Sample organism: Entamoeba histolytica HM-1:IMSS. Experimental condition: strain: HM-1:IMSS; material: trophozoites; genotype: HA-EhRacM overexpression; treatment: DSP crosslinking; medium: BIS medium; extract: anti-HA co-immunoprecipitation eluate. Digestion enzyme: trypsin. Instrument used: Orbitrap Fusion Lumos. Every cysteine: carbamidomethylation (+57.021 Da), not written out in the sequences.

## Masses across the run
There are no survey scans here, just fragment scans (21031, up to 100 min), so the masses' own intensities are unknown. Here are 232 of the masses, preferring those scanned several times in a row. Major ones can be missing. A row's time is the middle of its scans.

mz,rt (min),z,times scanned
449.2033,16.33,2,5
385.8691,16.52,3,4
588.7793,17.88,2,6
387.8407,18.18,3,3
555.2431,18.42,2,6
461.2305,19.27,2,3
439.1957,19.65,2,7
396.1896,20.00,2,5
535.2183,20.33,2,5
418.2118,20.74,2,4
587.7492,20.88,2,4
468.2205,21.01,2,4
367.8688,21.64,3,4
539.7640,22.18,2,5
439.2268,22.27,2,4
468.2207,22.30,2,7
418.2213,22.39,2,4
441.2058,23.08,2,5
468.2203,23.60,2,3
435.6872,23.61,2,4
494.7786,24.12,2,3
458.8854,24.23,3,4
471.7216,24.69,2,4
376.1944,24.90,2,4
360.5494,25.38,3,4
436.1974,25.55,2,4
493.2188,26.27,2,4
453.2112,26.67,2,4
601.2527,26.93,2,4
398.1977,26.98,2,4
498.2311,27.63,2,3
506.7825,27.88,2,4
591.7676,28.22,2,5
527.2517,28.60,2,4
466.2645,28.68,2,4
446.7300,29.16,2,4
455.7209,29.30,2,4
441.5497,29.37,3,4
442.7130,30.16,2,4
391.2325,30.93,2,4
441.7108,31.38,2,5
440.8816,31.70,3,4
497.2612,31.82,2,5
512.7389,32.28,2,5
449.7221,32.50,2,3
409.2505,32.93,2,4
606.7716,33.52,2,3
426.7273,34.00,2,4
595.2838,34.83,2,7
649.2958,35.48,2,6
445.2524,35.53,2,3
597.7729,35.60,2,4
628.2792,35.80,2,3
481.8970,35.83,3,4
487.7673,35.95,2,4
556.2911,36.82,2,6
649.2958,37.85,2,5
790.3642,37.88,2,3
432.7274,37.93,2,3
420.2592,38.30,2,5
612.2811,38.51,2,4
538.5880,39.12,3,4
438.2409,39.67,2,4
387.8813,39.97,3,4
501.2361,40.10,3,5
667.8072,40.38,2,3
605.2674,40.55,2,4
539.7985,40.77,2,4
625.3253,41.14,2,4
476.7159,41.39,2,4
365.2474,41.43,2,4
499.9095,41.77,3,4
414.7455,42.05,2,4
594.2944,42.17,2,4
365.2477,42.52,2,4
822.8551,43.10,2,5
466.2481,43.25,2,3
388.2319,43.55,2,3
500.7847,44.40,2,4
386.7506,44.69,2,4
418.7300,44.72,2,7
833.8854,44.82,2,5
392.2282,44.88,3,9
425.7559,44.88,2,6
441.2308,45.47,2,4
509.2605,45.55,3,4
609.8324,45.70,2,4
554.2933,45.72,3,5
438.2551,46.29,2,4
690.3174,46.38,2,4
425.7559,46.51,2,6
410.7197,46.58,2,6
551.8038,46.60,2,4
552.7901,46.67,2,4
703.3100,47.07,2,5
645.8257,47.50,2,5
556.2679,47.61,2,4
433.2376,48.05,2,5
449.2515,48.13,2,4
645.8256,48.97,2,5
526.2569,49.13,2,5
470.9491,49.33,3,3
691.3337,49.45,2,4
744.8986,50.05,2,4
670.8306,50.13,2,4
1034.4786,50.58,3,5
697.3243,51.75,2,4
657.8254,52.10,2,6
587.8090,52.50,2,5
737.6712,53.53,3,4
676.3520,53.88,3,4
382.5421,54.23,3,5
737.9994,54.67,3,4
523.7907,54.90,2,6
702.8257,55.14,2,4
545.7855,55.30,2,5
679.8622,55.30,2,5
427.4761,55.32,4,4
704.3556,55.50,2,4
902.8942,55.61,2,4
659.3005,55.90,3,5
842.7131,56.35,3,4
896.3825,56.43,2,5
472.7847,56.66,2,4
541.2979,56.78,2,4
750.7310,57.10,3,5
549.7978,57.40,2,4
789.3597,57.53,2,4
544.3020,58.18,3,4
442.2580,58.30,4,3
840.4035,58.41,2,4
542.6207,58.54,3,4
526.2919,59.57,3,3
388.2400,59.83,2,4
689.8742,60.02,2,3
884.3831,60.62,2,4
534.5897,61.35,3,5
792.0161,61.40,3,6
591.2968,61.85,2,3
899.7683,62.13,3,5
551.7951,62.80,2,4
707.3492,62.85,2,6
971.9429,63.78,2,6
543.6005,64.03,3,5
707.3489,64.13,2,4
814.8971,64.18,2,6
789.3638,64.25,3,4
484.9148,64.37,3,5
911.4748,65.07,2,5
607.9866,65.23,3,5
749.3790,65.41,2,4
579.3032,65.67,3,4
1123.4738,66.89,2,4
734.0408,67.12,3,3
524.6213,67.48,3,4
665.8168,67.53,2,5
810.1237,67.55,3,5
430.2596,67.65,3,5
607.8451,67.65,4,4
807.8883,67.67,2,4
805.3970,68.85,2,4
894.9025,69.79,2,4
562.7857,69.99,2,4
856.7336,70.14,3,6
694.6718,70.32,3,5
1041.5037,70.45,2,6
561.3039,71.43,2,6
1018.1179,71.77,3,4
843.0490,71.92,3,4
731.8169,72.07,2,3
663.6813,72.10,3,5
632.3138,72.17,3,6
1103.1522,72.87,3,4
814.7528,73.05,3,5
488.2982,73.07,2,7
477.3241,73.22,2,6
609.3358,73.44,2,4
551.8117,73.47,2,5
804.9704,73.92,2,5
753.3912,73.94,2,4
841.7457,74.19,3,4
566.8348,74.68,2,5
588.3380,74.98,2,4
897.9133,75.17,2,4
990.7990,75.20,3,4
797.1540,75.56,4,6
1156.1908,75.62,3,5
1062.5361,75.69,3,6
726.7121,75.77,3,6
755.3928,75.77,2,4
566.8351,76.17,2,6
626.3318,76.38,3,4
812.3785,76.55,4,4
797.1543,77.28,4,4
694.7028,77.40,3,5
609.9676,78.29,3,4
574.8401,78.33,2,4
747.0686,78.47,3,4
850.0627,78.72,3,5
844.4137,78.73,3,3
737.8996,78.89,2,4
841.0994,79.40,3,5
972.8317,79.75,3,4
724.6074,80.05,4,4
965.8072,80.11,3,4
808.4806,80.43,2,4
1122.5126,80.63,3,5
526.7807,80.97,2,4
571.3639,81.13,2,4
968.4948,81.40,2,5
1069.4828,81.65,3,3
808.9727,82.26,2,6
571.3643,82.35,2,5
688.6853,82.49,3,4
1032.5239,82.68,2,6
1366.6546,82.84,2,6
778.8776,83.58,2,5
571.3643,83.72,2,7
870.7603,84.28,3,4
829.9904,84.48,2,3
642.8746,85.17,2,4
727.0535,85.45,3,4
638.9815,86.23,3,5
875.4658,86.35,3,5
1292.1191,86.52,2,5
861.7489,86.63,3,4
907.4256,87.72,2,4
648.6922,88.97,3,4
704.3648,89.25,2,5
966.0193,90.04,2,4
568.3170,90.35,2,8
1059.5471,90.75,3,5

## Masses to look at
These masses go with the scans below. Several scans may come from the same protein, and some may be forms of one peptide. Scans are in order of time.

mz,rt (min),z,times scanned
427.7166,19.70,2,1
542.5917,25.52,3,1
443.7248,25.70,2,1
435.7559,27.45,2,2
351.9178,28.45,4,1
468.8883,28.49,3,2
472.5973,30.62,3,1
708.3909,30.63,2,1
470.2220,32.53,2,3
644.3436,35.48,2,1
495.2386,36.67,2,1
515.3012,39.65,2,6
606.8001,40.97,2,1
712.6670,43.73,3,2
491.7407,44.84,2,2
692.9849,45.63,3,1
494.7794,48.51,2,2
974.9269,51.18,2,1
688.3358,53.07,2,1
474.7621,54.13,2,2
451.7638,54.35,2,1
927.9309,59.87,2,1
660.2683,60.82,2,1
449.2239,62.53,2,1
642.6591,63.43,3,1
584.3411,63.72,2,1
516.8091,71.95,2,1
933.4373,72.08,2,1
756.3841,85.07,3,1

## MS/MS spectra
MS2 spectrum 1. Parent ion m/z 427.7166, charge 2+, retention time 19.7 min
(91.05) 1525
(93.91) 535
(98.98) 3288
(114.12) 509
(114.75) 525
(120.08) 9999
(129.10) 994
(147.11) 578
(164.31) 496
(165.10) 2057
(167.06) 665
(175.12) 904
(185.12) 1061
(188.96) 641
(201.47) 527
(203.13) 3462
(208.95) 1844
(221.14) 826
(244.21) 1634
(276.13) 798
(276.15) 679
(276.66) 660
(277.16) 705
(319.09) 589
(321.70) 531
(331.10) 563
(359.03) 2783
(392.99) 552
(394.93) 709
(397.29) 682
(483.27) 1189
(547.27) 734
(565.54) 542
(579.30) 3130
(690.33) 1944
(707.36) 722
Candidate: FQTTTEK
Confidence: 0.95
From: 60S ribosomal protein L3, putative (EHI_005890, C4LW09)
Assigned peaks: 120.08 (imm. F) | 129.10 (y1-H2O) | 147.11 (y1) | 276.13 (b2) | 276.15 (y2) | 579.30 (y5) | 690.33 (y6-NH3) | 707.36 (y6)

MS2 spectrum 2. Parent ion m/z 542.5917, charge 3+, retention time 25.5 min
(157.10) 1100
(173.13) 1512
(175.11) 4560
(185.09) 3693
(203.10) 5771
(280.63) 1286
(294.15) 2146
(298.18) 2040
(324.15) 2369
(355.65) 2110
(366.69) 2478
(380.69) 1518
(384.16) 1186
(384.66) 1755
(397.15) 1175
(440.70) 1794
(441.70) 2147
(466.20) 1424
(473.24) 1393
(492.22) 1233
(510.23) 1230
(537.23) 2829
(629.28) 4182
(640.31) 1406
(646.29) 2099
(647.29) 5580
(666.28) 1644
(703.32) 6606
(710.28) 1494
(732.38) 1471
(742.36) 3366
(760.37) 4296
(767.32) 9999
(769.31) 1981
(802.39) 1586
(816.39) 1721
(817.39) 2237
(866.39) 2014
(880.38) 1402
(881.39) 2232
Candidate: IHHDGSLVTENEM(+15.99)K
Confidence: 0.99
From: Endoplasmic reticulum-Golgi intermediate compartment protein 3 (EHI_182970, C4LV74)
Assigned peaks: 280.63 (b5++) | 294.15 (y2) | 324.15 (b6++) | 380.69 (b7++) | 397.15 (int HDGS) | 473.24 (y4-CH4SO) | 537.23 (y4) | 629.28 (b6-H2O) | 647.29 (b6) | 666.28 (y5) | 732.38 (a7) | 742.36 (b7-H2O) | 760.37 (b7) | 767.32 (y6) | 802.39 (y7-CH4SO) | 866.39 (y7)

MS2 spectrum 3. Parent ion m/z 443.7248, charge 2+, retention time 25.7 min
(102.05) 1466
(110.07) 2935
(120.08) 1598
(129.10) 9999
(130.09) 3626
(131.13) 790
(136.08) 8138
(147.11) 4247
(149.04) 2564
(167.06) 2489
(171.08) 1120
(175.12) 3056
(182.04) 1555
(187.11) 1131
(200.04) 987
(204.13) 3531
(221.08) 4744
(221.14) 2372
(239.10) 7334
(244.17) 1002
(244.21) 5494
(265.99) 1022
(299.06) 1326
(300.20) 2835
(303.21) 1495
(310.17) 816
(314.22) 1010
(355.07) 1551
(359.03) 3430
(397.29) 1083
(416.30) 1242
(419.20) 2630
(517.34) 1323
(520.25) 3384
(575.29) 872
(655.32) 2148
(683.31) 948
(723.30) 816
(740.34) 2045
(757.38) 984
Candidate: RFDTYGK
Confidence: 0.98
From: Endoplasmic reticulum-Golgi intermediate compartment protein 3 (EHI_182970, C4LV74)
Assigned peaks: 120.08 (imm. F) | 129.10 (y1-H2O) | 130.09 (y1-NH3) | 136.08 (imm. Y) | 147.11 (y1) | 187.11 (y2-NH3) | 204.13 (y2) | 419.20 (b3) | 520.25 (b4) | 655.32 (a5) | 683.31 (b5) | 723.30 (b6-NH3) | 740.34 (b6)

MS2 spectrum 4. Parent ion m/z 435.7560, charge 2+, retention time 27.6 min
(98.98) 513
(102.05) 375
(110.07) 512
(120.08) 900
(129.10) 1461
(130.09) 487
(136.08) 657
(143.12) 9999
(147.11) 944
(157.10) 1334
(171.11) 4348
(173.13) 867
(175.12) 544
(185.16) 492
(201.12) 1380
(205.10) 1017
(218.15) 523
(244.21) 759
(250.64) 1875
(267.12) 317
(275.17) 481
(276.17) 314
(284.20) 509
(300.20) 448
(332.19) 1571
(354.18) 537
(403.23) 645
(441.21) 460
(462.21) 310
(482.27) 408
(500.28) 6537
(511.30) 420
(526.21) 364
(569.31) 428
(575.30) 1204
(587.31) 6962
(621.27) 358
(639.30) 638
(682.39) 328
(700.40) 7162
Candidate: AVISPAGGAK
Confidence: 0.99
From: Rho-related protein racA (RACA, Q24814)
Assigned peaks: 129.10 (y1-H2O) | 130.09 (y1-NH3) | 143.12 (a2) | 147.11 (y1) | 171.11 (b2) | 201.12 (y2-NH3) | 218.15 (y2) | 250.64 (y6++) | 275.17 (y3) | 284.20 (b3) | 332.19 (y4) | 354.18 (int PAGGA) | 403.23 (y5) | 500.28 (y6) | 569.31 (y7-H2O) | 587.31 (y7) | 682.39 (y8-H2O) | 700.40 (y8)

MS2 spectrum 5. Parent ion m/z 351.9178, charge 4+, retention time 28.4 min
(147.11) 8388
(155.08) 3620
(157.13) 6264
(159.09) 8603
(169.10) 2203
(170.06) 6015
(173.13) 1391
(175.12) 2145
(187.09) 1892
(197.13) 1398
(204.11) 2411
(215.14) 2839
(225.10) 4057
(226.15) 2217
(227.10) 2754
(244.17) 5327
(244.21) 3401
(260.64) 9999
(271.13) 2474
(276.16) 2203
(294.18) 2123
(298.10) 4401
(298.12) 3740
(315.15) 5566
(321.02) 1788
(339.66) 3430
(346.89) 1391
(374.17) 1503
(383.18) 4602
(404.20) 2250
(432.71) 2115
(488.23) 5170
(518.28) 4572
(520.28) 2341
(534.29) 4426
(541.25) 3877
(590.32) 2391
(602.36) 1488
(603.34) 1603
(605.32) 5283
Candidate: WQPEVSHHCPK
Confidence: 0.99
From: Rho-related protein racA (RACA, Q24814)
Assigned peaks: 147.11 (y1) | 159.09 (imm. W) | 226.15 (y2-H2O) | 244.17 (y2) | 271.13 (y4++) | 298.12 (b2-NH3) | 315.15 (b2) | 339.66 (y5++) | 374.17 (y6-H2O++) | 383.18 (y6++) | 404.20 (y3) | 488.23 (y8-H2O++) | 541.25 (y4)

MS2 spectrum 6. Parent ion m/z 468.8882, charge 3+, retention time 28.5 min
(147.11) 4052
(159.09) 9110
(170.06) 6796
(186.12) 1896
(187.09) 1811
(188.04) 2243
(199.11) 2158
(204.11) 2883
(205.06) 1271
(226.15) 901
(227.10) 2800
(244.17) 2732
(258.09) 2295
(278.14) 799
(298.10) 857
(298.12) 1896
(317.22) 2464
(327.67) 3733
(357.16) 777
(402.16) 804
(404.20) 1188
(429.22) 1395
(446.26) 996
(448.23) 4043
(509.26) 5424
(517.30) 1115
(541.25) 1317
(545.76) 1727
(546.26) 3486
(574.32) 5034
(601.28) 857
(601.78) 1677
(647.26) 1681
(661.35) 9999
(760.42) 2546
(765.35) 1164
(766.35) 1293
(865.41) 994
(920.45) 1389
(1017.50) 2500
Same neutral mass as scan 5, in a different charge state and at about the same time. Recurring here: scan 5's y1, y2, y3 and y4.
Candidate: WQPEVSHHCPK
Confidence: 0.99
From: Rho-related protein racA (RACA, Q24814)
Assigned peaks: 147.11 (y1) | 159.09 (imm. W) | 226.15 (y2-H2O) | 244.17 (y2) | 298.12 (b2-NH3) | 404.20 (y3) | 541.25 (y4) | 545.76 (y9++) | 601.28 (y10-NH3++) | 765.35 (y6)
Further peaks fit a co-eluting peptide: GM(+15.99)GKPCVSGAEGIK (3+), giving 205.06 (b2) | 317.22 (y3) | 446.26 (y4) | 517.30 (y5) | 574.32 (y6) | 647.26 (b6) | 661.35 (y7) | 760.42 (y8) | 920.45 (y9) | 1017.50 (y10)

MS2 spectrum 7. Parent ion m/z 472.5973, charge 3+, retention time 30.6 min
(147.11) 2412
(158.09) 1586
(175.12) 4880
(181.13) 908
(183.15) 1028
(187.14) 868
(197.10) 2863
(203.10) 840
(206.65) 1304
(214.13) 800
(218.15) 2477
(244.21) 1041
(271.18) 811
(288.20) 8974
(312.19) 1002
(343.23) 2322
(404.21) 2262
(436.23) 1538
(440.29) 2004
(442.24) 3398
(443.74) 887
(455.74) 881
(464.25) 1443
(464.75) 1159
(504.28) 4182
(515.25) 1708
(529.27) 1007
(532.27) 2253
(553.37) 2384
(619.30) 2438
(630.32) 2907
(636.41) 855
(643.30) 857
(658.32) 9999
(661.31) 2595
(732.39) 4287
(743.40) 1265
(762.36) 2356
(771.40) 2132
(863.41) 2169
Candidate: KITPITTEQGEAK
Confidence: 0.99
From: Rho-related protein racA (RACA, Q24814)
Assigned peaks: 147.11 (y1) | 218.15 (y2) | 312.19 (int ITP) | 343.23 (b3) | 404.21 (y4) | 440.29 (b4) | 515.25 (y5-NH3) | 532.27 (y5) | 553.37 (b5) | 636.41 (b6-H2O) | 643.30 (y6-H2O) | 661.31 (y6) | 762.36 (y7) | 863.41 (y8)

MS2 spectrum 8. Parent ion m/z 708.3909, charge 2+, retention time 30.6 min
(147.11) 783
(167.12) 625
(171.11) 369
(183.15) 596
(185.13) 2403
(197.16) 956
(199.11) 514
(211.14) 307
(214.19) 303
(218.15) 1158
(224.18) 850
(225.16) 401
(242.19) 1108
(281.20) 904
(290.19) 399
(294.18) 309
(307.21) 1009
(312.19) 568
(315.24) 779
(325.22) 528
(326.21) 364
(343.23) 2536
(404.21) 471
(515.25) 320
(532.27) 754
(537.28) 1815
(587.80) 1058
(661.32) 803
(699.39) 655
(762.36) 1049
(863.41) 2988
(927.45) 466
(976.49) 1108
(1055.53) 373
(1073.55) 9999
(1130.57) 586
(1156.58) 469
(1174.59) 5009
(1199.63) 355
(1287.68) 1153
Same neutral mass as scan 7, in a different charge state and at about the same time. Recurring here: scan 7's b3, y1, y2, y4, y5, y6, y7 and y8.
Candidate: KITPITTEQGEAK
Confidence: 0.99
From: Rho-related protein racA (RACA, Q24814)
Assigned peaks: 147.11 (y1) | 171.11 (int TP-CO) | 183.15 (int PI-CO) | 199.11 (int TP) | 211.14 (int PI) | 214.19 (a2) | 218.15 (y2) | 224.18 (b2-H2O) | 225.16 (b2-NH3) | 242.19 (b2) | 294.18 (int ITP-H2O) | 312.19 (int ITP) | 315.24 (a3) | 325.22 (b3-H2O) | 326.21 (b3-NH3) | 343.23 (b3) | 404.21 (y4) | 515.25 (y5-NH3) | 532.27 (y5) | 537.28 (y10++) | 587.80 (y11++) | 661.32 (y6) | 699.39 (p-H2O++) | 762.36 (y7) | 863.41 (y8) | 976.49 (y9) | 1055.53 (y10-H2O) | 1073.55 (y10) | 1156.58 (y11-H2O) | 1174.59 (y11) | 1287.68 (y12)

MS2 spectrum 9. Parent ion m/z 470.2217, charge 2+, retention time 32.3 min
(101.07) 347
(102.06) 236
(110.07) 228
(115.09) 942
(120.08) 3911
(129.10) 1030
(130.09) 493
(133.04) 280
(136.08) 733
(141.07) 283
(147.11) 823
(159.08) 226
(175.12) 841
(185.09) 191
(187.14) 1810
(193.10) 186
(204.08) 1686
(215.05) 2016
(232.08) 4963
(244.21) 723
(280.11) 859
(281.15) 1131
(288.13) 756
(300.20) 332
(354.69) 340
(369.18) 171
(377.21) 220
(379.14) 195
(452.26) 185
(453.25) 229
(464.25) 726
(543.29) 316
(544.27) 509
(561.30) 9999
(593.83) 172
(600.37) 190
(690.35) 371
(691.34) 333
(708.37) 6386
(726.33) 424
Candidate: ACFPSTTR
Confidence: 0.99
From: 60S ribosomal protein L3, putative (EHI_005890, C4LW09)
Assigned peaks: 120.08 (imm. F) | 133.04 (imm. C(cam)) | 175.12 (y1) | 185.09 (int PS) | 204.08 (a2) | 232.08 (b2) | 281.15 (y5++) | 354.69 (y6++) | 377.21 (y3) | 379.14 (b3) | 464.25 (y4) | 543.29 (y5-H2O) | 544.27 (y5-NH3) | 561.30 (y5) | 690.35 (y6-H2O) | 691.34 (y6-NH3) | 708.37 (y6)

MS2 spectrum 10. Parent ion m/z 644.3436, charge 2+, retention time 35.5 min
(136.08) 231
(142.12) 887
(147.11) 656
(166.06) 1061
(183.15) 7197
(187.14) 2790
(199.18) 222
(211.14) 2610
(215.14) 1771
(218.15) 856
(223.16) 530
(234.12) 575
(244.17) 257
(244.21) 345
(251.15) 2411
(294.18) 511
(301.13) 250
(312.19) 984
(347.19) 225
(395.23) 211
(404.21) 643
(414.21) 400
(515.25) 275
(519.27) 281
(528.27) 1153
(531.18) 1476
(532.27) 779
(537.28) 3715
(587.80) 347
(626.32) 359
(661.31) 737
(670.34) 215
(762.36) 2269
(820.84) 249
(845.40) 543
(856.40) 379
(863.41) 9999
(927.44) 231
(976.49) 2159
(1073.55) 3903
Compared with scan 8, this peptide measures about 128.09 Da lighter. Recurring here: that scan's y5, y6, y7, y8, y9, y10, y10++ and y11++. Shifted by that mass: scan 8's b3 to 215.14 (b2 here).
Candidate: ITPITTEQGEAK
Confidence: 0.99
From: Rho-related protein racA (RACA, Q24814)
Assigned peaks: 147.11 (y1) | 183.15 (int PI-CO) | 187.14 (a2) | 211.14 (int PI) | 215.14 (b2) | 218.15 (y2) | 294.18 (b3-H2O) | 312.19 (b3) | 347.19 (y3) | 404.21 (y4) | 515.25 (y5-NH3) | 528.27 (y10-H2O++) | 532.27 (y5) | 537.28 (y10++) | 587.80 (y11++) | 661.31 (y6) | 670.34 (int PITTEQ) | 762.36 (y7) | 845.40 (y8-H2O) | 863.41 (y8) | 976.49 (y9) | 1073.55 (y10)

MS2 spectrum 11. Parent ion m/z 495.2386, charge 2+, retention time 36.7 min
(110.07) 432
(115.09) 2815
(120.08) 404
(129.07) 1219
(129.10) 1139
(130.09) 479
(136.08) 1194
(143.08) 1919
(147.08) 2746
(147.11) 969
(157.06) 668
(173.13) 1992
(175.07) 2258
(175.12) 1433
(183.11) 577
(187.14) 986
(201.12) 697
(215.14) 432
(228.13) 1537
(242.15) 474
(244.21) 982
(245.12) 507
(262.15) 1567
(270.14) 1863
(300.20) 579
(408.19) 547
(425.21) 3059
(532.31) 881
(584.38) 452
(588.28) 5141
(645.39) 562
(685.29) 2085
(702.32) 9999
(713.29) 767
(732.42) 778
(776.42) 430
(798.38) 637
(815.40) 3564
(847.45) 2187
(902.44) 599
Candidate: SSLNYYSR
Confidence: 0.99
From: Tetraspanin family protein (EHI_022890, C4LUK2)
Assigned peaks: 136.08 (imm. Y) | 147.08 (a2) | 157.06 (b2-H2O) | 173.13 (int SL-CO) | 175.07 (b2) | 175.12 (y1) | 183.11 (int SL-H2O) | 201.12 (int SL) | 228.13 (int LN) | 245.12 (y2-NH3) | 262.15 (y2) | 270.14 (b3-H2O) | 408.19 (y3-NH3) | 425.21 (y3) | 588.28 (y4) | 685.29 (y5-NH3) | 702.32 (y5) | 798.38 (y6-NH3) | 815.40 (y6) | 902.44 (y7)

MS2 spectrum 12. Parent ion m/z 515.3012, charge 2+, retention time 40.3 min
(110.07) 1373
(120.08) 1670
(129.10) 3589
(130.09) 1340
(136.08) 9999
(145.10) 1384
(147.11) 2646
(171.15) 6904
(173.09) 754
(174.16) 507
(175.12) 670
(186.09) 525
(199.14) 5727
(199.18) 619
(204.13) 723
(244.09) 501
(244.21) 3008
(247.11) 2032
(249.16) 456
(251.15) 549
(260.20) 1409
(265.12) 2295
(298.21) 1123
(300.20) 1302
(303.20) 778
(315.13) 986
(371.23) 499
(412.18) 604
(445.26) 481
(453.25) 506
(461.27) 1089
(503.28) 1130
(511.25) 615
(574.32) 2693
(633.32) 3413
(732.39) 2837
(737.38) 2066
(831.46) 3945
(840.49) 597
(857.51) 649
Candidate: TAQEQIVLK
Confidence: 0.90
From: 60S ribosomal protein L3, putative (EHI_005890, C4LW09)
Assigned peaks: 129.10 (y1-H2O) | 130.09 (y1-NH3) | 145.10 (a2) | 147.11 (y1) | 173.09 (b2) | 260.20 (y2) | 412.18 (b4-H2O) | 840.49 (y7-NH3) | 857.51 (y7)

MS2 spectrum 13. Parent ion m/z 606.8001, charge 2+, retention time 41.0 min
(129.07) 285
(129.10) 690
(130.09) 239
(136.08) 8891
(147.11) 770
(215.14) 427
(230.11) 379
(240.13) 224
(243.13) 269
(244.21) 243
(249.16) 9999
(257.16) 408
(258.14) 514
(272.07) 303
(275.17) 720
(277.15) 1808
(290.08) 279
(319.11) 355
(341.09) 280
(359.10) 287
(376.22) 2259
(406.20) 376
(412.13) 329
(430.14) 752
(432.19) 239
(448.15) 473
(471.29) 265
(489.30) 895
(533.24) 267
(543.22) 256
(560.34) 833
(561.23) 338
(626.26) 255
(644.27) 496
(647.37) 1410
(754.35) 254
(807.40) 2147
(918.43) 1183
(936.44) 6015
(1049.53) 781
Candidate: YIECSALTQK
Confidence: 0.99
From: Rho-related protein racA (RACA, Q24814) (or a close relative)
Assigned peaks: 129.10 (y1-H2O) | 130.09 (y1-NH3) | 136.08 (imm. Y) | 147.11 (y1) | 215.14 (int LT) | 230.11 (int TQ) | 243.13 (int IE) | 249.16 (a2) | 257.16 (y2-H2O) | 258.14 (y2-NH3) | 272.07 (int EC-H2O) | 275.17 (y2) | 277.15 (b2) | 290.08 (int EC) | 319.11 (int CSA) | 376.22 (y3) | 406.20 (b3) | 432.19 (int CSAL) | 448.15 (int ECSA) | 471.29 (y4-H2O) | 489.30 (y4) | 560.34 (y5) | 647.37 (y6) | 807.40 (y7) | 918.43 (y8-H2O) | 936.44 (y8) | 1049.53 (y9)

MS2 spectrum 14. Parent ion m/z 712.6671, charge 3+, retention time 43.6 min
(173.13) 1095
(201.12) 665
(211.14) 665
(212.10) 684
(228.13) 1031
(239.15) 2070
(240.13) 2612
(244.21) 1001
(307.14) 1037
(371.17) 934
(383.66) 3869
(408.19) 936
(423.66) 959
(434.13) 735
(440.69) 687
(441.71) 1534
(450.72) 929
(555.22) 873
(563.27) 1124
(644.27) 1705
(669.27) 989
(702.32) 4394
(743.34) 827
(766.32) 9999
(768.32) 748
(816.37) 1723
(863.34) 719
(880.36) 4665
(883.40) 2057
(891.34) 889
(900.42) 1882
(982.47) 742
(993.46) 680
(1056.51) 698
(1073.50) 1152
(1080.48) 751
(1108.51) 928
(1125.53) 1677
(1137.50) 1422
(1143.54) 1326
Candidate: QKPLCASDVGSLNPNM(+15.99)TCK
Confidence: 0.99
From: Tetraspanin family protein (EHI_022890, C4LUK2)
Assigned peaks: 173.13 (int SL-CO) | 201.12 (int SL) | 211.14 (int PL) | 212.10 (int NP) | 228.13 (int LN) | 239.15 (b2-H2O) | 240.13 (b2-NH3) | 307.14 (y2) | 371.17 (int PLC) | 383.66 (y6++) | 408.19 (y3) | 434.13 (int CASD) | 440.69 (y7++) | 441.71 (b8-H2O++) | 450.72 (b8++) | 555.22 (y4) | 563.27 (b11-H2O++) | 644.27 (int PLCASD) | 669.27 (y5) | 702.32 (y6-CH4SO) | 766.32 (y6) | 816.37 (y7-CH4SO) | 863.34 (y7-NH3) | 880.36 (y7) | 883.40 (b8-NH3) | 900.42 (b8) | 982.47 (b9-NH3) | 993.46 (y8) | 1056.51 (b10) | 1073.50 (y10-CH4SO) | 1080.48 (y9) | 1125.53 (b11-H2O) | 1137.50 (y10) | 1143.54 (b11)

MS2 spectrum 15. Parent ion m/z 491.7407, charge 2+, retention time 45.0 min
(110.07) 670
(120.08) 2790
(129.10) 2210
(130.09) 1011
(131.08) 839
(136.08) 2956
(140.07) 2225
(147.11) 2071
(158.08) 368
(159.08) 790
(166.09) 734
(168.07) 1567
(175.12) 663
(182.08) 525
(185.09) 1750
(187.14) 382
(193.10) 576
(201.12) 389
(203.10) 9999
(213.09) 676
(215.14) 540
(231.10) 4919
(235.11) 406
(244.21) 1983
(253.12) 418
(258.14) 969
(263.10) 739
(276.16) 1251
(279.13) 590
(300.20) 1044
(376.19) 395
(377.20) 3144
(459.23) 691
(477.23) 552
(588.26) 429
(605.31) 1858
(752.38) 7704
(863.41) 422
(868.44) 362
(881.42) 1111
Candidate: TEFDITEK
Confidence: 0.99
From: 60S ribosomal protein L3, putative (EHI_005890, C4LW09)
Assigned peaks: 120.08 (imm. F) | 129.10 (y1-H2O) | 130.09 (y1-NH3) | 147.11 (y1) | 187.14 (int IT-CO) | 203.10 (a2) | 213.09 (b2-H2O) | 215.14 (int IT) | 231.10 (b2) | 235.11 (int FD-CO) | 258.14 (y2-H2O) | 263.10 (int FD) | 276.16 (y2) | 376.19 (int FDI) | 377.20 (y3) | 477.23 (int FDIT) | 588.26 (b5-H2O) | 605.31 (y5) | 752.38 (y6) | 863.41 (y7-H2O) | 881.42 (y7)

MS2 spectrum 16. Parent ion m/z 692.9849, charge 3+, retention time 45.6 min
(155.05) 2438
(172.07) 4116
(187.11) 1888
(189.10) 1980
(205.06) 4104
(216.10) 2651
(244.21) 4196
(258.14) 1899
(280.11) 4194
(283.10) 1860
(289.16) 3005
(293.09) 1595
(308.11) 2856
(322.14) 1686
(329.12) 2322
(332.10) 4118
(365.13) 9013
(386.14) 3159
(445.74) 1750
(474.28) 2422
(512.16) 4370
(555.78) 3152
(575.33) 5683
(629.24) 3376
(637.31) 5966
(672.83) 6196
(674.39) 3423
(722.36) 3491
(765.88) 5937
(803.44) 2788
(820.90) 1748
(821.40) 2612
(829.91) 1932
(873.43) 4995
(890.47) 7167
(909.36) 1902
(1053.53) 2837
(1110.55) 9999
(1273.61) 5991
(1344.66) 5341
Candidate: GNCSQSVAYGYSEVTGNRK
Confidence: 0.99
From: C_GCAxxG_C_C family protein (EHI_005970, C4M2N2)
Assigned peaks: 155.05 (b2-NH3) | 172.07 (b2) | 187.11 (int SV) | 216.10 (int SQ) | 258.14 (int SVA) | 332.10 (b3) | 445.74 (y8++) | 474.28 (y4) | 555.78 (y10++) | 575.33 (y5) | 637.31 (y11++) | 672.83 (y12++) | 674.39 (y6) | 722.36 (y13++) | 765.88 (y14++) | 803.44 (y7) | 820.90 (y15-H2O++) | 821.40 (y15-NH3++) | 829.91 (y15++) | 873.43 (y16++) | 890.47 (y8) | 1053.53 (y9) | 1110.55 (y10) | 1273.61 (y11) | 1344.66 (y12)

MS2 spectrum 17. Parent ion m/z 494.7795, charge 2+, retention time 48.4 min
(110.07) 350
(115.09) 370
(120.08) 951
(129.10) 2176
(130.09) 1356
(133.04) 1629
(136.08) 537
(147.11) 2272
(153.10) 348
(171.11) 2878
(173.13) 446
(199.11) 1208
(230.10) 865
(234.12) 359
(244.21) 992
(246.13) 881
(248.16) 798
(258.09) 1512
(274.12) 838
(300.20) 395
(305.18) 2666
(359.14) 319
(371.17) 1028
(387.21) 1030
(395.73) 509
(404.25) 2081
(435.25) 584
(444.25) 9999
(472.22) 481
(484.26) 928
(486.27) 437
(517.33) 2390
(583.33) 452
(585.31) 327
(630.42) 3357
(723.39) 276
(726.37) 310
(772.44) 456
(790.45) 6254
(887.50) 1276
Candidate: TPCLLVGTK
Confidence: 0.99
From: Rho-related protein racA (RACA, Q24814)
Assigned peaks: 129.10 (y1-H2O) | 130.09 (y1-NH3) | 133.04 (imm. C(cam)) | 147.11 (y1) | 171.11 (a2) | 199.11 (b2) | 230.10 (int PC-CO) | 246.13 (int CL-CO) | 248.16 (y2) | 258.09 (int PC) | 274.12 (int CL) | 305.18 (y3) | 359.14 (b3) | 371.17 (int PCL) | 387.21 (int CLL) | 395.73 (y7++) | 404.25 (y4) | 435.25 (y8-H2O++) | 444.25 (y8++) | 472.22 (b4) | 484.26 (int PCLL) | 486.27 (int CLLV) | 517.33 (y5) | 583.33 (int PCLLV) | 585.31 (b5) | 630.42 (y6) | 723.39 (b7-H2O) | 772.44 (y7-H2O) | 790.45 (y7) | 887.50 (y8)

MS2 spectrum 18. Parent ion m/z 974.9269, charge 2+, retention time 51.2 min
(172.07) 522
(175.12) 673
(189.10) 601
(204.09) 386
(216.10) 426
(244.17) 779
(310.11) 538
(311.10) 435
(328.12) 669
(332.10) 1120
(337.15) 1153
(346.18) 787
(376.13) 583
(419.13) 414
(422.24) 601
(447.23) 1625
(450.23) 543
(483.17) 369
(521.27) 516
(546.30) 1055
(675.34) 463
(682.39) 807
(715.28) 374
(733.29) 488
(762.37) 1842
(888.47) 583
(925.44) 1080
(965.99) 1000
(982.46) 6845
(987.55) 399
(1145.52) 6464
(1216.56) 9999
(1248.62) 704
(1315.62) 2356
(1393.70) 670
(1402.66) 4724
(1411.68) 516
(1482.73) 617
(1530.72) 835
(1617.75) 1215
Against scan 16, the neutral mass is about 128.09 Da lighter. The peaks in common include scan 16's b2 and b3. Moved by the same mass: scan 16's y4 to 346.18 (y3 here), y5 to 447.23 (y4 here), y6 to 546.30 (y5 here), y7 to 675.34 (y6 here), y8 to 762.37 (y7 here).
Candidate: GNCSQSVAYGYSEVTGNR
Confidence: 0.99
From: C_GCAxxG_C_C family protein (EHI_005970, C4M2N2)
Assigned peaks: 172.07 (b2) | 175.12 (y1) | 216.10 (int SQ) | 332.10 (b3) | 346.18 (y3) | 376.13 (int CSQ) | 419.13 (b4) | 447.23 (y4) | 546.30 (y5) | 675.34 (y6) | 715.28 (b7-H2O) | 733.29 (b7) | 762.37 (y7) | 925.44 (y8) | 982.46 (y9) | 1145.52 (y10) | 1216.56 (y11) | 1315.62 (y12) | 1402.66 (y13) | 1530.72 (y14) | 1617.75 (y15)

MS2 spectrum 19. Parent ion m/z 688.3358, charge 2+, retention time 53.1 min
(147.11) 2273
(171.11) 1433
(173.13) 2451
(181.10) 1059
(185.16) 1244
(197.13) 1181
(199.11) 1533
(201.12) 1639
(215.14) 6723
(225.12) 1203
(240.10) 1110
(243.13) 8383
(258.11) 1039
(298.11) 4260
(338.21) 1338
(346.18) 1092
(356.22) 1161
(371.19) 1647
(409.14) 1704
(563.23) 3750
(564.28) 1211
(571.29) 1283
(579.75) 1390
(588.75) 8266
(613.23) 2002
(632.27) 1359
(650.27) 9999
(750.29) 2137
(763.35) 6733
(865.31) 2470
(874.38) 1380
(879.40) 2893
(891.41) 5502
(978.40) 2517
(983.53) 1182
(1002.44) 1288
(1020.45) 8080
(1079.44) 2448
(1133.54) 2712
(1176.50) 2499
Candidate: ELIEQLSGCGGGR
Confidence: 0.99
From: C_GCAxxG_C_C family protein (EHI_005970, C4M2N2)
Assigned peaks: 173.13 (int LS-CO) | 201.12 (int LS) | 215.14 (a2) | 225.12 (b2-H2O) | 240.10 (int EQ-H2O) | 243.13 (b2) | 258.11 (int EQ) | 338.21 (b3-H2O) | 346.18 (y4) | 356.22 (b3) | 371.19 (int IEQ) | 563.23 (y6) | 650.27 (y7) | 763.35 (y8) | 874.38 (y9-NH3) | 891.41 (y9) | 1002.44 (y10-H2O) | 1020.45 (y10) | 1133.54 (y11)

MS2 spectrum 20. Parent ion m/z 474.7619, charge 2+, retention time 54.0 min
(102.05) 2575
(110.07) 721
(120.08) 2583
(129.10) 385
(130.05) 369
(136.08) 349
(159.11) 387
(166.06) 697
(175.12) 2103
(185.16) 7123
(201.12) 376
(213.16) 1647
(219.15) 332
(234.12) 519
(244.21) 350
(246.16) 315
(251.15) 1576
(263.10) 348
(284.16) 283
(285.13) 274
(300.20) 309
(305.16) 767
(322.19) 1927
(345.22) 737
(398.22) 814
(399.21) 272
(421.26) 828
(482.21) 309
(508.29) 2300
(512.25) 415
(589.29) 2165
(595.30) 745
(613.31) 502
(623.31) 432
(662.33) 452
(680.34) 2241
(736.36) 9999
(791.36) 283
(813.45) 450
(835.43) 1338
Candidate: LVFDEAVR
Confidence: 0.99
From: Rho-related protein racA (RACA, Q24814)
Assigned peaks: 102.05 (imm. E) | 120.08 (imm. F) | 175.12 (y1) | 185.16 (a2) | 213.16 (b2) | 263.10 (int FD) | 345.22 (y3) | 589.29 (y5) | 736.36 (y6) | 835.43 (y7)
Further peaks fit a co-eluting peptide: IHFNTEGDSVFR (3+), giving 251.15 (b2) | 322.19 (y2) | 398.22 (b3) | 421.26 (y3) | 508.29 (y4) | 613.31 (b5) | 623.31 (y5) | 680.34 (y6)

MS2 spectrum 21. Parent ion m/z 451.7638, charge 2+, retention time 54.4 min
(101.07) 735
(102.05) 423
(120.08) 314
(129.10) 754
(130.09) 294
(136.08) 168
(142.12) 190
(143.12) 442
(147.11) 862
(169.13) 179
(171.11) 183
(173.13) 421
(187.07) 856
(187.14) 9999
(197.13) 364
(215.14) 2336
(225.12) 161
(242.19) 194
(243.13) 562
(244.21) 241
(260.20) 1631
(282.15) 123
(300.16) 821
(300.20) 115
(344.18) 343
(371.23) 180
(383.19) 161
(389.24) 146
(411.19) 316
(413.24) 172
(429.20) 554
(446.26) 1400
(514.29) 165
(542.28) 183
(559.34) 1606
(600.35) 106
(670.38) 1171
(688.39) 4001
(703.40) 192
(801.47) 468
Candidate: EIGTLIEK
Confidence: 0.25
Other candidates: EIGTLEIK [0.10]; SVVDIEIK [0.10]
From: SEC7 domain-containing protein (EHI_073550, C4LXL5), if the peptide is right
Assigned peaks under the best match: 102.05 (a1) | 129.10 (y1-H2O) | 130.09 (y1-NH3) | 147.11 (y1) | 215.14 (a2) | 225.12 (b2-H2O) | 243.13 (b2) | 282.15 (b3-H2O) | 300.16 (b3) | 371.23 (y3-H2O) | 383.19 (b4-H2O) | 389.24 (y3) | 514.29 (b5)

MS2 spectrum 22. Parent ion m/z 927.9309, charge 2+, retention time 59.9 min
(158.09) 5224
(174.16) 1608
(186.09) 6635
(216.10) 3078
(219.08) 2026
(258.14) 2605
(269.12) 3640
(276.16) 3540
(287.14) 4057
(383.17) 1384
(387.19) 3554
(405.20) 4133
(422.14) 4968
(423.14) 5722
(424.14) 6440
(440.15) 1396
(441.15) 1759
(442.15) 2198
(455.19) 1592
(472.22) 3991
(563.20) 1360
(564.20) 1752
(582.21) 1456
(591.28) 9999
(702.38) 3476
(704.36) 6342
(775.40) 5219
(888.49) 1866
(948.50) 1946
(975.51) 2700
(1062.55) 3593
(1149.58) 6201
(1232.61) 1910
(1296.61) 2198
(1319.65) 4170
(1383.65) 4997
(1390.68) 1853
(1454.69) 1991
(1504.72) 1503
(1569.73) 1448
Candidate: NATNASM(+15.99)SSSLALWEEK
Confidence: 0.99
From: Tetraspanin family protein (EHI_022890, C4LUK2)
Assigned peaks: 158.09 (a2) | 186.09 (b2) | 216.10 (int TN) | 258.14 (y2-H2O) | 269.12 (b3-H2O) | 276.16 (y2) | 287.14 (b3) | 383.17 (b4-H2O) | 387.19 (y3-H2O) | 405.20 (y3) | 455.19 (b5-NH3) | 472.22 (b5) | 591.28 (y4) | 704.36 (y5) | 775.40 (y6) | 888.49 (y7) | 975.51 (y8) | 1062.55 (y9) | 1149.58 (y10) | 1232.61 (y11-CH4SO) | 1296.61 (y11) | 1319.65 (y12-CH4SO) | 1383.65 (y12) | 1390.68 (y13-CH4SO) | 1454.69 (y13) | 1504.72 (y14-CH4SO)

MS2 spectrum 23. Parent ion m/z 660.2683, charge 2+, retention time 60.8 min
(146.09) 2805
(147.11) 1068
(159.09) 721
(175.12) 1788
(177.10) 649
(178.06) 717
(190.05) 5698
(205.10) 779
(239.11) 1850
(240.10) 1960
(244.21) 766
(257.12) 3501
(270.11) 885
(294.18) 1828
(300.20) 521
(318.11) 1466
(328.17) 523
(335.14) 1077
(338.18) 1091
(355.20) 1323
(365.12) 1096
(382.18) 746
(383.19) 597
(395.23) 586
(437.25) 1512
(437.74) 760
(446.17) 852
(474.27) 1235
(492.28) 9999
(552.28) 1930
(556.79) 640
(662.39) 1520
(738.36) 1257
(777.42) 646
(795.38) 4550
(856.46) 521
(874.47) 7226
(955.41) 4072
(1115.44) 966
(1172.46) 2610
Candidate: FGCCGWDVYR
Confidence: 0.99
From: Tetraspanin family protein (EHI_022890, C4LUK2)
Assigned peaks: 159.09 (imm. W) | 175.12 (y1) | 177.10 (a2) | 205.10 (b2) | 338.18 (y2) | 365.12 (b3) | 437.25 (y3) | 552.28 (y4) | 738.36 (y5) | 795.38 (y6) | 955.41 (y7) | 1115.44 (y8) | 1172.46 (y9)

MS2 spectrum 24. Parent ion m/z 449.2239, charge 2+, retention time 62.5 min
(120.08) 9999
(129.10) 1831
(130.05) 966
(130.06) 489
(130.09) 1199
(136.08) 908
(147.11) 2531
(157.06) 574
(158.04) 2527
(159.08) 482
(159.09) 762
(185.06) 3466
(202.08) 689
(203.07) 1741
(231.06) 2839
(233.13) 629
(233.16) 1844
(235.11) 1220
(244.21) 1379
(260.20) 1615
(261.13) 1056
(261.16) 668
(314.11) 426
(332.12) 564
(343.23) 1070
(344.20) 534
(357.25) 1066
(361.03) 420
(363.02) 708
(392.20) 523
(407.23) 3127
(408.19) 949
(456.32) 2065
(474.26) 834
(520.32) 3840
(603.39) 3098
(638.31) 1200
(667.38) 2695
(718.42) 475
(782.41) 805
Candidate: N(+0.98)DFLM(+15.99)IK
Confidence: 0.99
From: 60S ribosomal protein L3, putative (EHI_005890, C4LW09)
Assigned peaks: 120.08 (imm. F) | 129.10 (y1-H2O) | 130.09 (y1-NH3) | 147.11 (y1) | 203.07 (a2) | 231.06 (b2) | 233.13 (int LM(+15.99)-CO) | 233.16 (int FL-CO) | 260.20 (y2) | 261.13 (int LM(+15.99)) | 261.16 (int FL) | 343.23 (y3-CH4SO) | 407.23 (y3) | 408.19 (int FLM(+15.99)) | 456.32 (y4-CH4SO) | 520.32 (y4) | 603.39 (y5-CH4SO) | 667.38 (y5) | 718.42 (y6-CH4SO) | 782.41 (y6)

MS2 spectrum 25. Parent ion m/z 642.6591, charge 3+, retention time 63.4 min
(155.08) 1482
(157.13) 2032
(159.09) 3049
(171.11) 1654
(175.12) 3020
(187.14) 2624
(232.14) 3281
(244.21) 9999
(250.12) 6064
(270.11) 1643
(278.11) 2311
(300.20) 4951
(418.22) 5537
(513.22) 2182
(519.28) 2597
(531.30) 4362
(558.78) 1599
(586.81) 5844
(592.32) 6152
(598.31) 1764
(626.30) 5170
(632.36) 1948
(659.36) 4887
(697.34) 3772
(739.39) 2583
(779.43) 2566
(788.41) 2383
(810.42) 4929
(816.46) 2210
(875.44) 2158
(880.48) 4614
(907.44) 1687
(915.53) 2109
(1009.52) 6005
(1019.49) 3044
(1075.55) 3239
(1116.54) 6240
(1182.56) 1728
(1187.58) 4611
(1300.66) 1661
Candidate: IGGNFHIAPGSSEQLWGR
Confidence: 0.99
From: Endoplasmic reticulum-Golgi intermediate compartment protein 3 (EHI_182970, C4LV74)
Assigned peaks: 155.08 (int PG) | 159.09 (imm. W) | 171.11 (b2) | 175.12 (y1) | 232.14 (y2) | 418.22 (y3) | 531.30 (y4) | 558.78 (y10++) | 598.31 (a6) | 626.30 (b6) | 659.36 (y5) | 739.39 (b7) | 788.41 (y6) | 810.42 (b8) | 875.44 (y7) | 1019.49 (y9) | 1116.54 (y10) | 1187.58 (y11) | 1300.66 (y12)

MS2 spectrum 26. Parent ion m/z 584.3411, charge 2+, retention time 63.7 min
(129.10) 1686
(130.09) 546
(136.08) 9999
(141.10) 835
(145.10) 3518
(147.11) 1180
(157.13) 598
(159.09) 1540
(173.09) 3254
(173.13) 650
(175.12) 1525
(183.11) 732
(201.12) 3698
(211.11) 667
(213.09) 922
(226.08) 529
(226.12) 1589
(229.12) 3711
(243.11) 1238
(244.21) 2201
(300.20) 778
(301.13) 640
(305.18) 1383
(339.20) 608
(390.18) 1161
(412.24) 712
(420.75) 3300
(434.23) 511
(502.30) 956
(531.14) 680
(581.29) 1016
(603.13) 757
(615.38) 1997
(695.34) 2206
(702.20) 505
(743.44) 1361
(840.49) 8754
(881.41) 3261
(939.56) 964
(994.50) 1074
Candidate: EVVPQLLVDR
Confidence: 0.99
From: Endoplasmic reticulum-Golgi intermediate compartment protein 3 (EHI_182970, C4LV74)
Assigned peaks: 175.12 (y1) | 201.12 (a2) | 211.11 (b2-H2O) | 229.12 (b2) | 339.20 (int PQL) | 412.24 (y7-NH3++) | 420.75 (y7++) | 502.30 (y4) | 615.38 (y5) | 743.44 (y6) | 840.49 (y7) | 939.56 (y8)
Further peaks fit a co-eluting peptide: TAIWNFETGK (2+), giving 147.11 (y1) | 173.09 (b2) | 305.18 (y3) | 434.23 (y4) | 581.29 (y5) | 695.34 (y6) | 881.41 (y7) | 994.50 (y8)

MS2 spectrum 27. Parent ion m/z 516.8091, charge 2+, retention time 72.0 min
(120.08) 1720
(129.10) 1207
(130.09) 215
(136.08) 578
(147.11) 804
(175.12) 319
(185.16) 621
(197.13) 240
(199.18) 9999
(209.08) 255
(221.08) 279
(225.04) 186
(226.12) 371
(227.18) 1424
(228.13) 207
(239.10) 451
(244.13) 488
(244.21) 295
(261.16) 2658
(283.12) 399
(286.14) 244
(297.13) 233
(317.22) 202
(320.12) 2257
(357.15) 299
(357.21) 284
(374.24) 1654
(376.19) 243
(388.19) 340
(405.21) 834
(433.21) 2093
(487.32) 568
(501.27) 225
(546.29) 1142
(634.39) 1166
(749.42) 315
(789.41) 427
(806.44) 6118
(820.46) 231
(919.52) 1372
Candidate: LIGDFLLNK
Confidence: 0.99
From: Endoplasmic reticulum-Golgi intermediate compartment protein 3 (EHI_182970, C4LV74)
Assigned peaks: 120.08 (imm. F) | 129.10 (y1-H2O) | 130.09 (y1-NH3) | 147.11 (y1) | 199.18 (a2) | 227.18 (b2) | 228.13 (int LN) | 244.13 (y2-NH3) | 261.16 (y2) | 286.14 (int IGD) | 320.12 (int GDF) | 357.21 (y3-NH3) | 374.24 (y3) | 376.19 (int DFL) | 433.21 (int IGDF) | 487.32 (y4) | 546.29 (b5) | 634.39 (y5) | 749.42 (y6) | 789.41 (y7-NH3) | 806.44 (y7) | 919.52 (y8)

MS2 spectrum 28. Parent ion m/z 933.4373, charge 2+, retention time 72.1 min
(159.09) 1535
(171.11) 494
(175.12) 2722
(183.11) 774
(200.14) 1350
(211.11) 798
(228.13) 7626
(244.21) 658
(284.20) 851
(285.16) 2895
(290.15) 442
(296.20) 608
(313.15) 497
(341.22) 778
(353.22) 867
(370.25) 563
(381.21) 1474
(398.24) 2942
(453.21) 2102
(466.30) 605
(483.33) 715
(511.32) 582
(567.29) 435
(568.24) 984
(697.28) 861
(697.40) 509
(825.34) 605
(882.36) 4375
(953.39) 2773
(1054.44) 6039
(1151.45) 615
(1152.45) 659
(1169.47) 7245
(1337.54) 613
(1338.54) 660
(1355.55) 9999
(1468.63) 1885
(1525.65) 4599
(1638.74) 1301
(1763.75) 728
Candidate: INLGLWDTAGQEDYDR
Confidence: 0.99
From: Rho-related protein racA (RACA, Q24814) (or a close relative)
Assigned peaks: 159.09 (imm. W) | 171.11 (int LG) | 175.12 (y1) | 200.14 (a2) | 211.11 (b2-NH3) | 228.13 (b2) | 284.20 (int LGL) | 285.16 (int NLG) | 290.15 (y2) | 341.22 (b3) | 370.25 (a4) | 381.21 (b4-NH3) | 398.24 (b4) | 453.21 (y3) | 483.33 (a5) | 511.32 (b5) | 568.24 (y4) | 697.28 (y5) | 697.40 (b6) | 825.34 (y6) | 882.36 (y7) | 953.39 (y8) | 1054.44 (y9) | 1151.45 (y10-H2O) | 1152.45 (y10-NH3) | 1169.47 (y10) | 1337.54 (y11-H2O) | 1338.54 (y11-H2O M+1) | 1355.55 (y11) | 1468.63 (y12) | 1525.65 (y13) | 1638.74 (y14)

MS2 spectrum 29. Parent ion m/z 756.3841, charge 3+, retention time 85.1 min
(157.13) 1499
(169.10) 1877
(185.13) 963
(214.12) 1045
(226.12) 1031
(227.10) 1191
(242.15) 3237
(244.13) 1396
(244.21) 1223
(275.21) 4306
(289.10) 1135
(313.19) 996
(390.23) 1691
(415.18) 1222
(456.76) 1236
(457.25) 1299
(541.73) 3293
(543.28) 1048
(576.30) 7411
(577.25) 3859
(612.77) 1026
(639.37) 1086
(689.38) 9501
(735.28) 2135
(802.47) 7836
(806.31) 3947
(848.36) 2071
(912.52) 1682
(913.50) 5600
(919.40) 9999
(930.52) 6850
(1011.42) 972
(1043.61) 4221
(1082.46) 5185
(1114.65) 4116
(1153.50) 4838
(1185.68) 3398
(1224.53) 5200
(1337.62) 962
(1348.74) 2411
Candidate: APEGYCGALYAAIQILGEDKK
Confidence: 0.80
Other candidates: PAEGYCGALYAAIQILGEDKK [0.20]
The order of two neighbouring residues is in doubt.
From: C_GCAxxG_C_C family protein (EHI_005970, C4M2N2), if the peptide is right
Assigned peaks under the best match: 157.13 (int AL-CO) | 169.10 (b2) | 185.13 (int AL) | 227.10 (int PE) | 242.15 (int IQ) | 244.13 (int DK) | 275.21 (y2) | 289.10 (int CGA) | 313.19 (int AIQ) | 390.23 (y3) | 415.18 (int LGED) | 456.76 (y8-H2O++) | 457.25 (y8-NH3++) | 576.30 (y5) | 689.38 (y6) | 735.28 (b7) | 802.47 (y7) | 806.31 (b8) | 912.52 (y8-H2O) | 913.50 (y8-NH3) | 919.40 (b9) | 930.52 (y8) | 1043.61 (y9) | 1082.46 (b10) | 1114.65 (y10) | 1153.50 (b11) | 1185.68 (y11) | 1224.53 (b12) | 1337.62 (b13) | 1348.74 (y12)

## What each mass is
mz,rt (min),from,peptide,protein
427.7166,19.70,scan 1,FQTTTEK,"60S ribosomal protein L3, putative (C4LW09)"
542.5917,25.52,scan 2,IHHDGSLVTENEM(+15.99)K,Endoplasmic reticulum-Golgi intermediate compartment protein 3 (C4LV74)
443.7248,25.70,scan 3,RFDTYGK,Endoplasmic reticulum-Golgi intermediate compartment protein 3 (C4LV74)
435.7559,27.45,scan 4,AVISPAGGAK,RACA
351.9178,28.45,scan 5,WQPEVSHHCPK,RACA
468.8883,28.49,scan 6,WQPEVSHHCPK,RACA
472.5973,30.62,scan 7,KITPITTEQGEAK,RACA
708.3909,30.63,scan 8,KITPITTEQGEAK,RACA
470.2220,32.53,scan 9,ACFPSTTR,"60S ribosomal protein L3, putative (C4LW09)"
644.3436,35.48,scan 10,ITPITTEQGEAK,RACA
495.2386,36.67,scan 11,SSLNYYSR,Tetraspanin family protein (C4LUK2)
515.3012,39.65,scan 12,TAQEQIVLK,"60S ribosomal protein L3, putative (C4LW09)"
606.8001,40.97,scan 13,YIECSALTQK,RACA (or a close relative)
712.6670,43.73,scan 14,QKPLCASDVGSLNPNM(+15.99)TCK,Tetraspanin family protein (C4LUK2)
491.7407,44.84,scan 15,TEFDITEK,"60S ribosomal protein L3, putative (C4LW09)"
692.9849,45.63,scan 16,GNCSQSVAYGYSEVTGNRK,C_GCAxxG_C_C family protein (C4M2N2)
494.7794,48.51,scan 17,TPCLLVGTK,RACA
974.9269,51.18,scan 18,GNCSQSVAYGYSEVTGNR,C_GCAxxG_C_C family protein (C4M2N2)
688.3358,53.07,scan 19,ELIEQLSGCGGGR,C_GCAxxG_C_C family protein (C4M2N2)
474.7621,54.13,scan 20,LVFDEAVR,RACA
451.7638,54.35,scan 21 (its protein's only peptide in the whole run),EIGTLIEK (only a guess),"SEC7 domain-containing protein (C4LXL5), if the peptide is right (rests on one peptide)"
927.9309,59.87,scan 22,NATNASM(+15.99)SSSLALWEEK,Tetraspanin family protein (C4LUK2)
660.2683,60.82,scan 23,FGCCGWDVYR,Tetraspanin family protein (C4LUK2)
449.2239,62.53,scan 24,N(+0.98)DFLM(+15.99)IK,"60S ribosomal protein L3, putative (C4LW09)"
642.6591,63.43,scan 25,IGGNFHIAPGSSEQLWGR,Endoplasmic reticulum-Golgi intermediate compartment protein 3 (C4LV74)
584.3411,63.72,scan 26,EVVPQLLVDR,Endoplasmic reticulum-Golgi intermediate compartment protein 3 (C4LV74)
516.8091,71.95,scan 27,LIGDFLLNK,Endoplasmic reticulum-Golgi intermediate compartment protein 3 (C4LV74)
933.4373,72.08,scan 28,INLGLWDTAGQEDYDR,RACA (or a close relative)
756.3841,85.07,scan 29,APEGYCGALYAAIQILGEDKK (uncertain),"C_GCAxxG_C_C family protein (C4M2N2), if the peptide is right"

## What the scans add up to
- Scans 1, 9, 12, 15 and 24: 5 peptides of 60S ribosomal protein L3, putative (EHI_005890, C4LW09). These scans cover residues 297-304, 320-326, 342-358 and 371-377 of its 402 residues.
- Scans 2, 3, 25, 26 and 27: 5 peptides of Endoplasmic reticulum-Golgi intermediate compartment protein 3 (EHI_182970, C4LV74). These scans cover residues 3-9, 47-56, 102-115 and 189-215 of its 361 residues.
- Scans 4, 5, 6, 7, 8, 10, 13, 17, 20 and 28: 8 peptides of Rho-related protein racA (RACA, Q24814). These scans cover residues 51-66, 97-116, 133-145, 154-163 and 167-184 of its 196 residues. 2 of the peptides could also come from a close relative.
- Scans 11, 14, 22 and 23: 4 peptides of Tetraspanin family protein (EHI_022890, C4LUK2). These scans cover residues 43-50 and 113-158 of its 206 residues.
- Scans 16, 18 and 19: 3 peptides of C_GCAxxG_C_C family protein (EHI_005970, C4M2N2). These scans cover residues 17-48 of its 112 residues. Scan 29 may belong here too.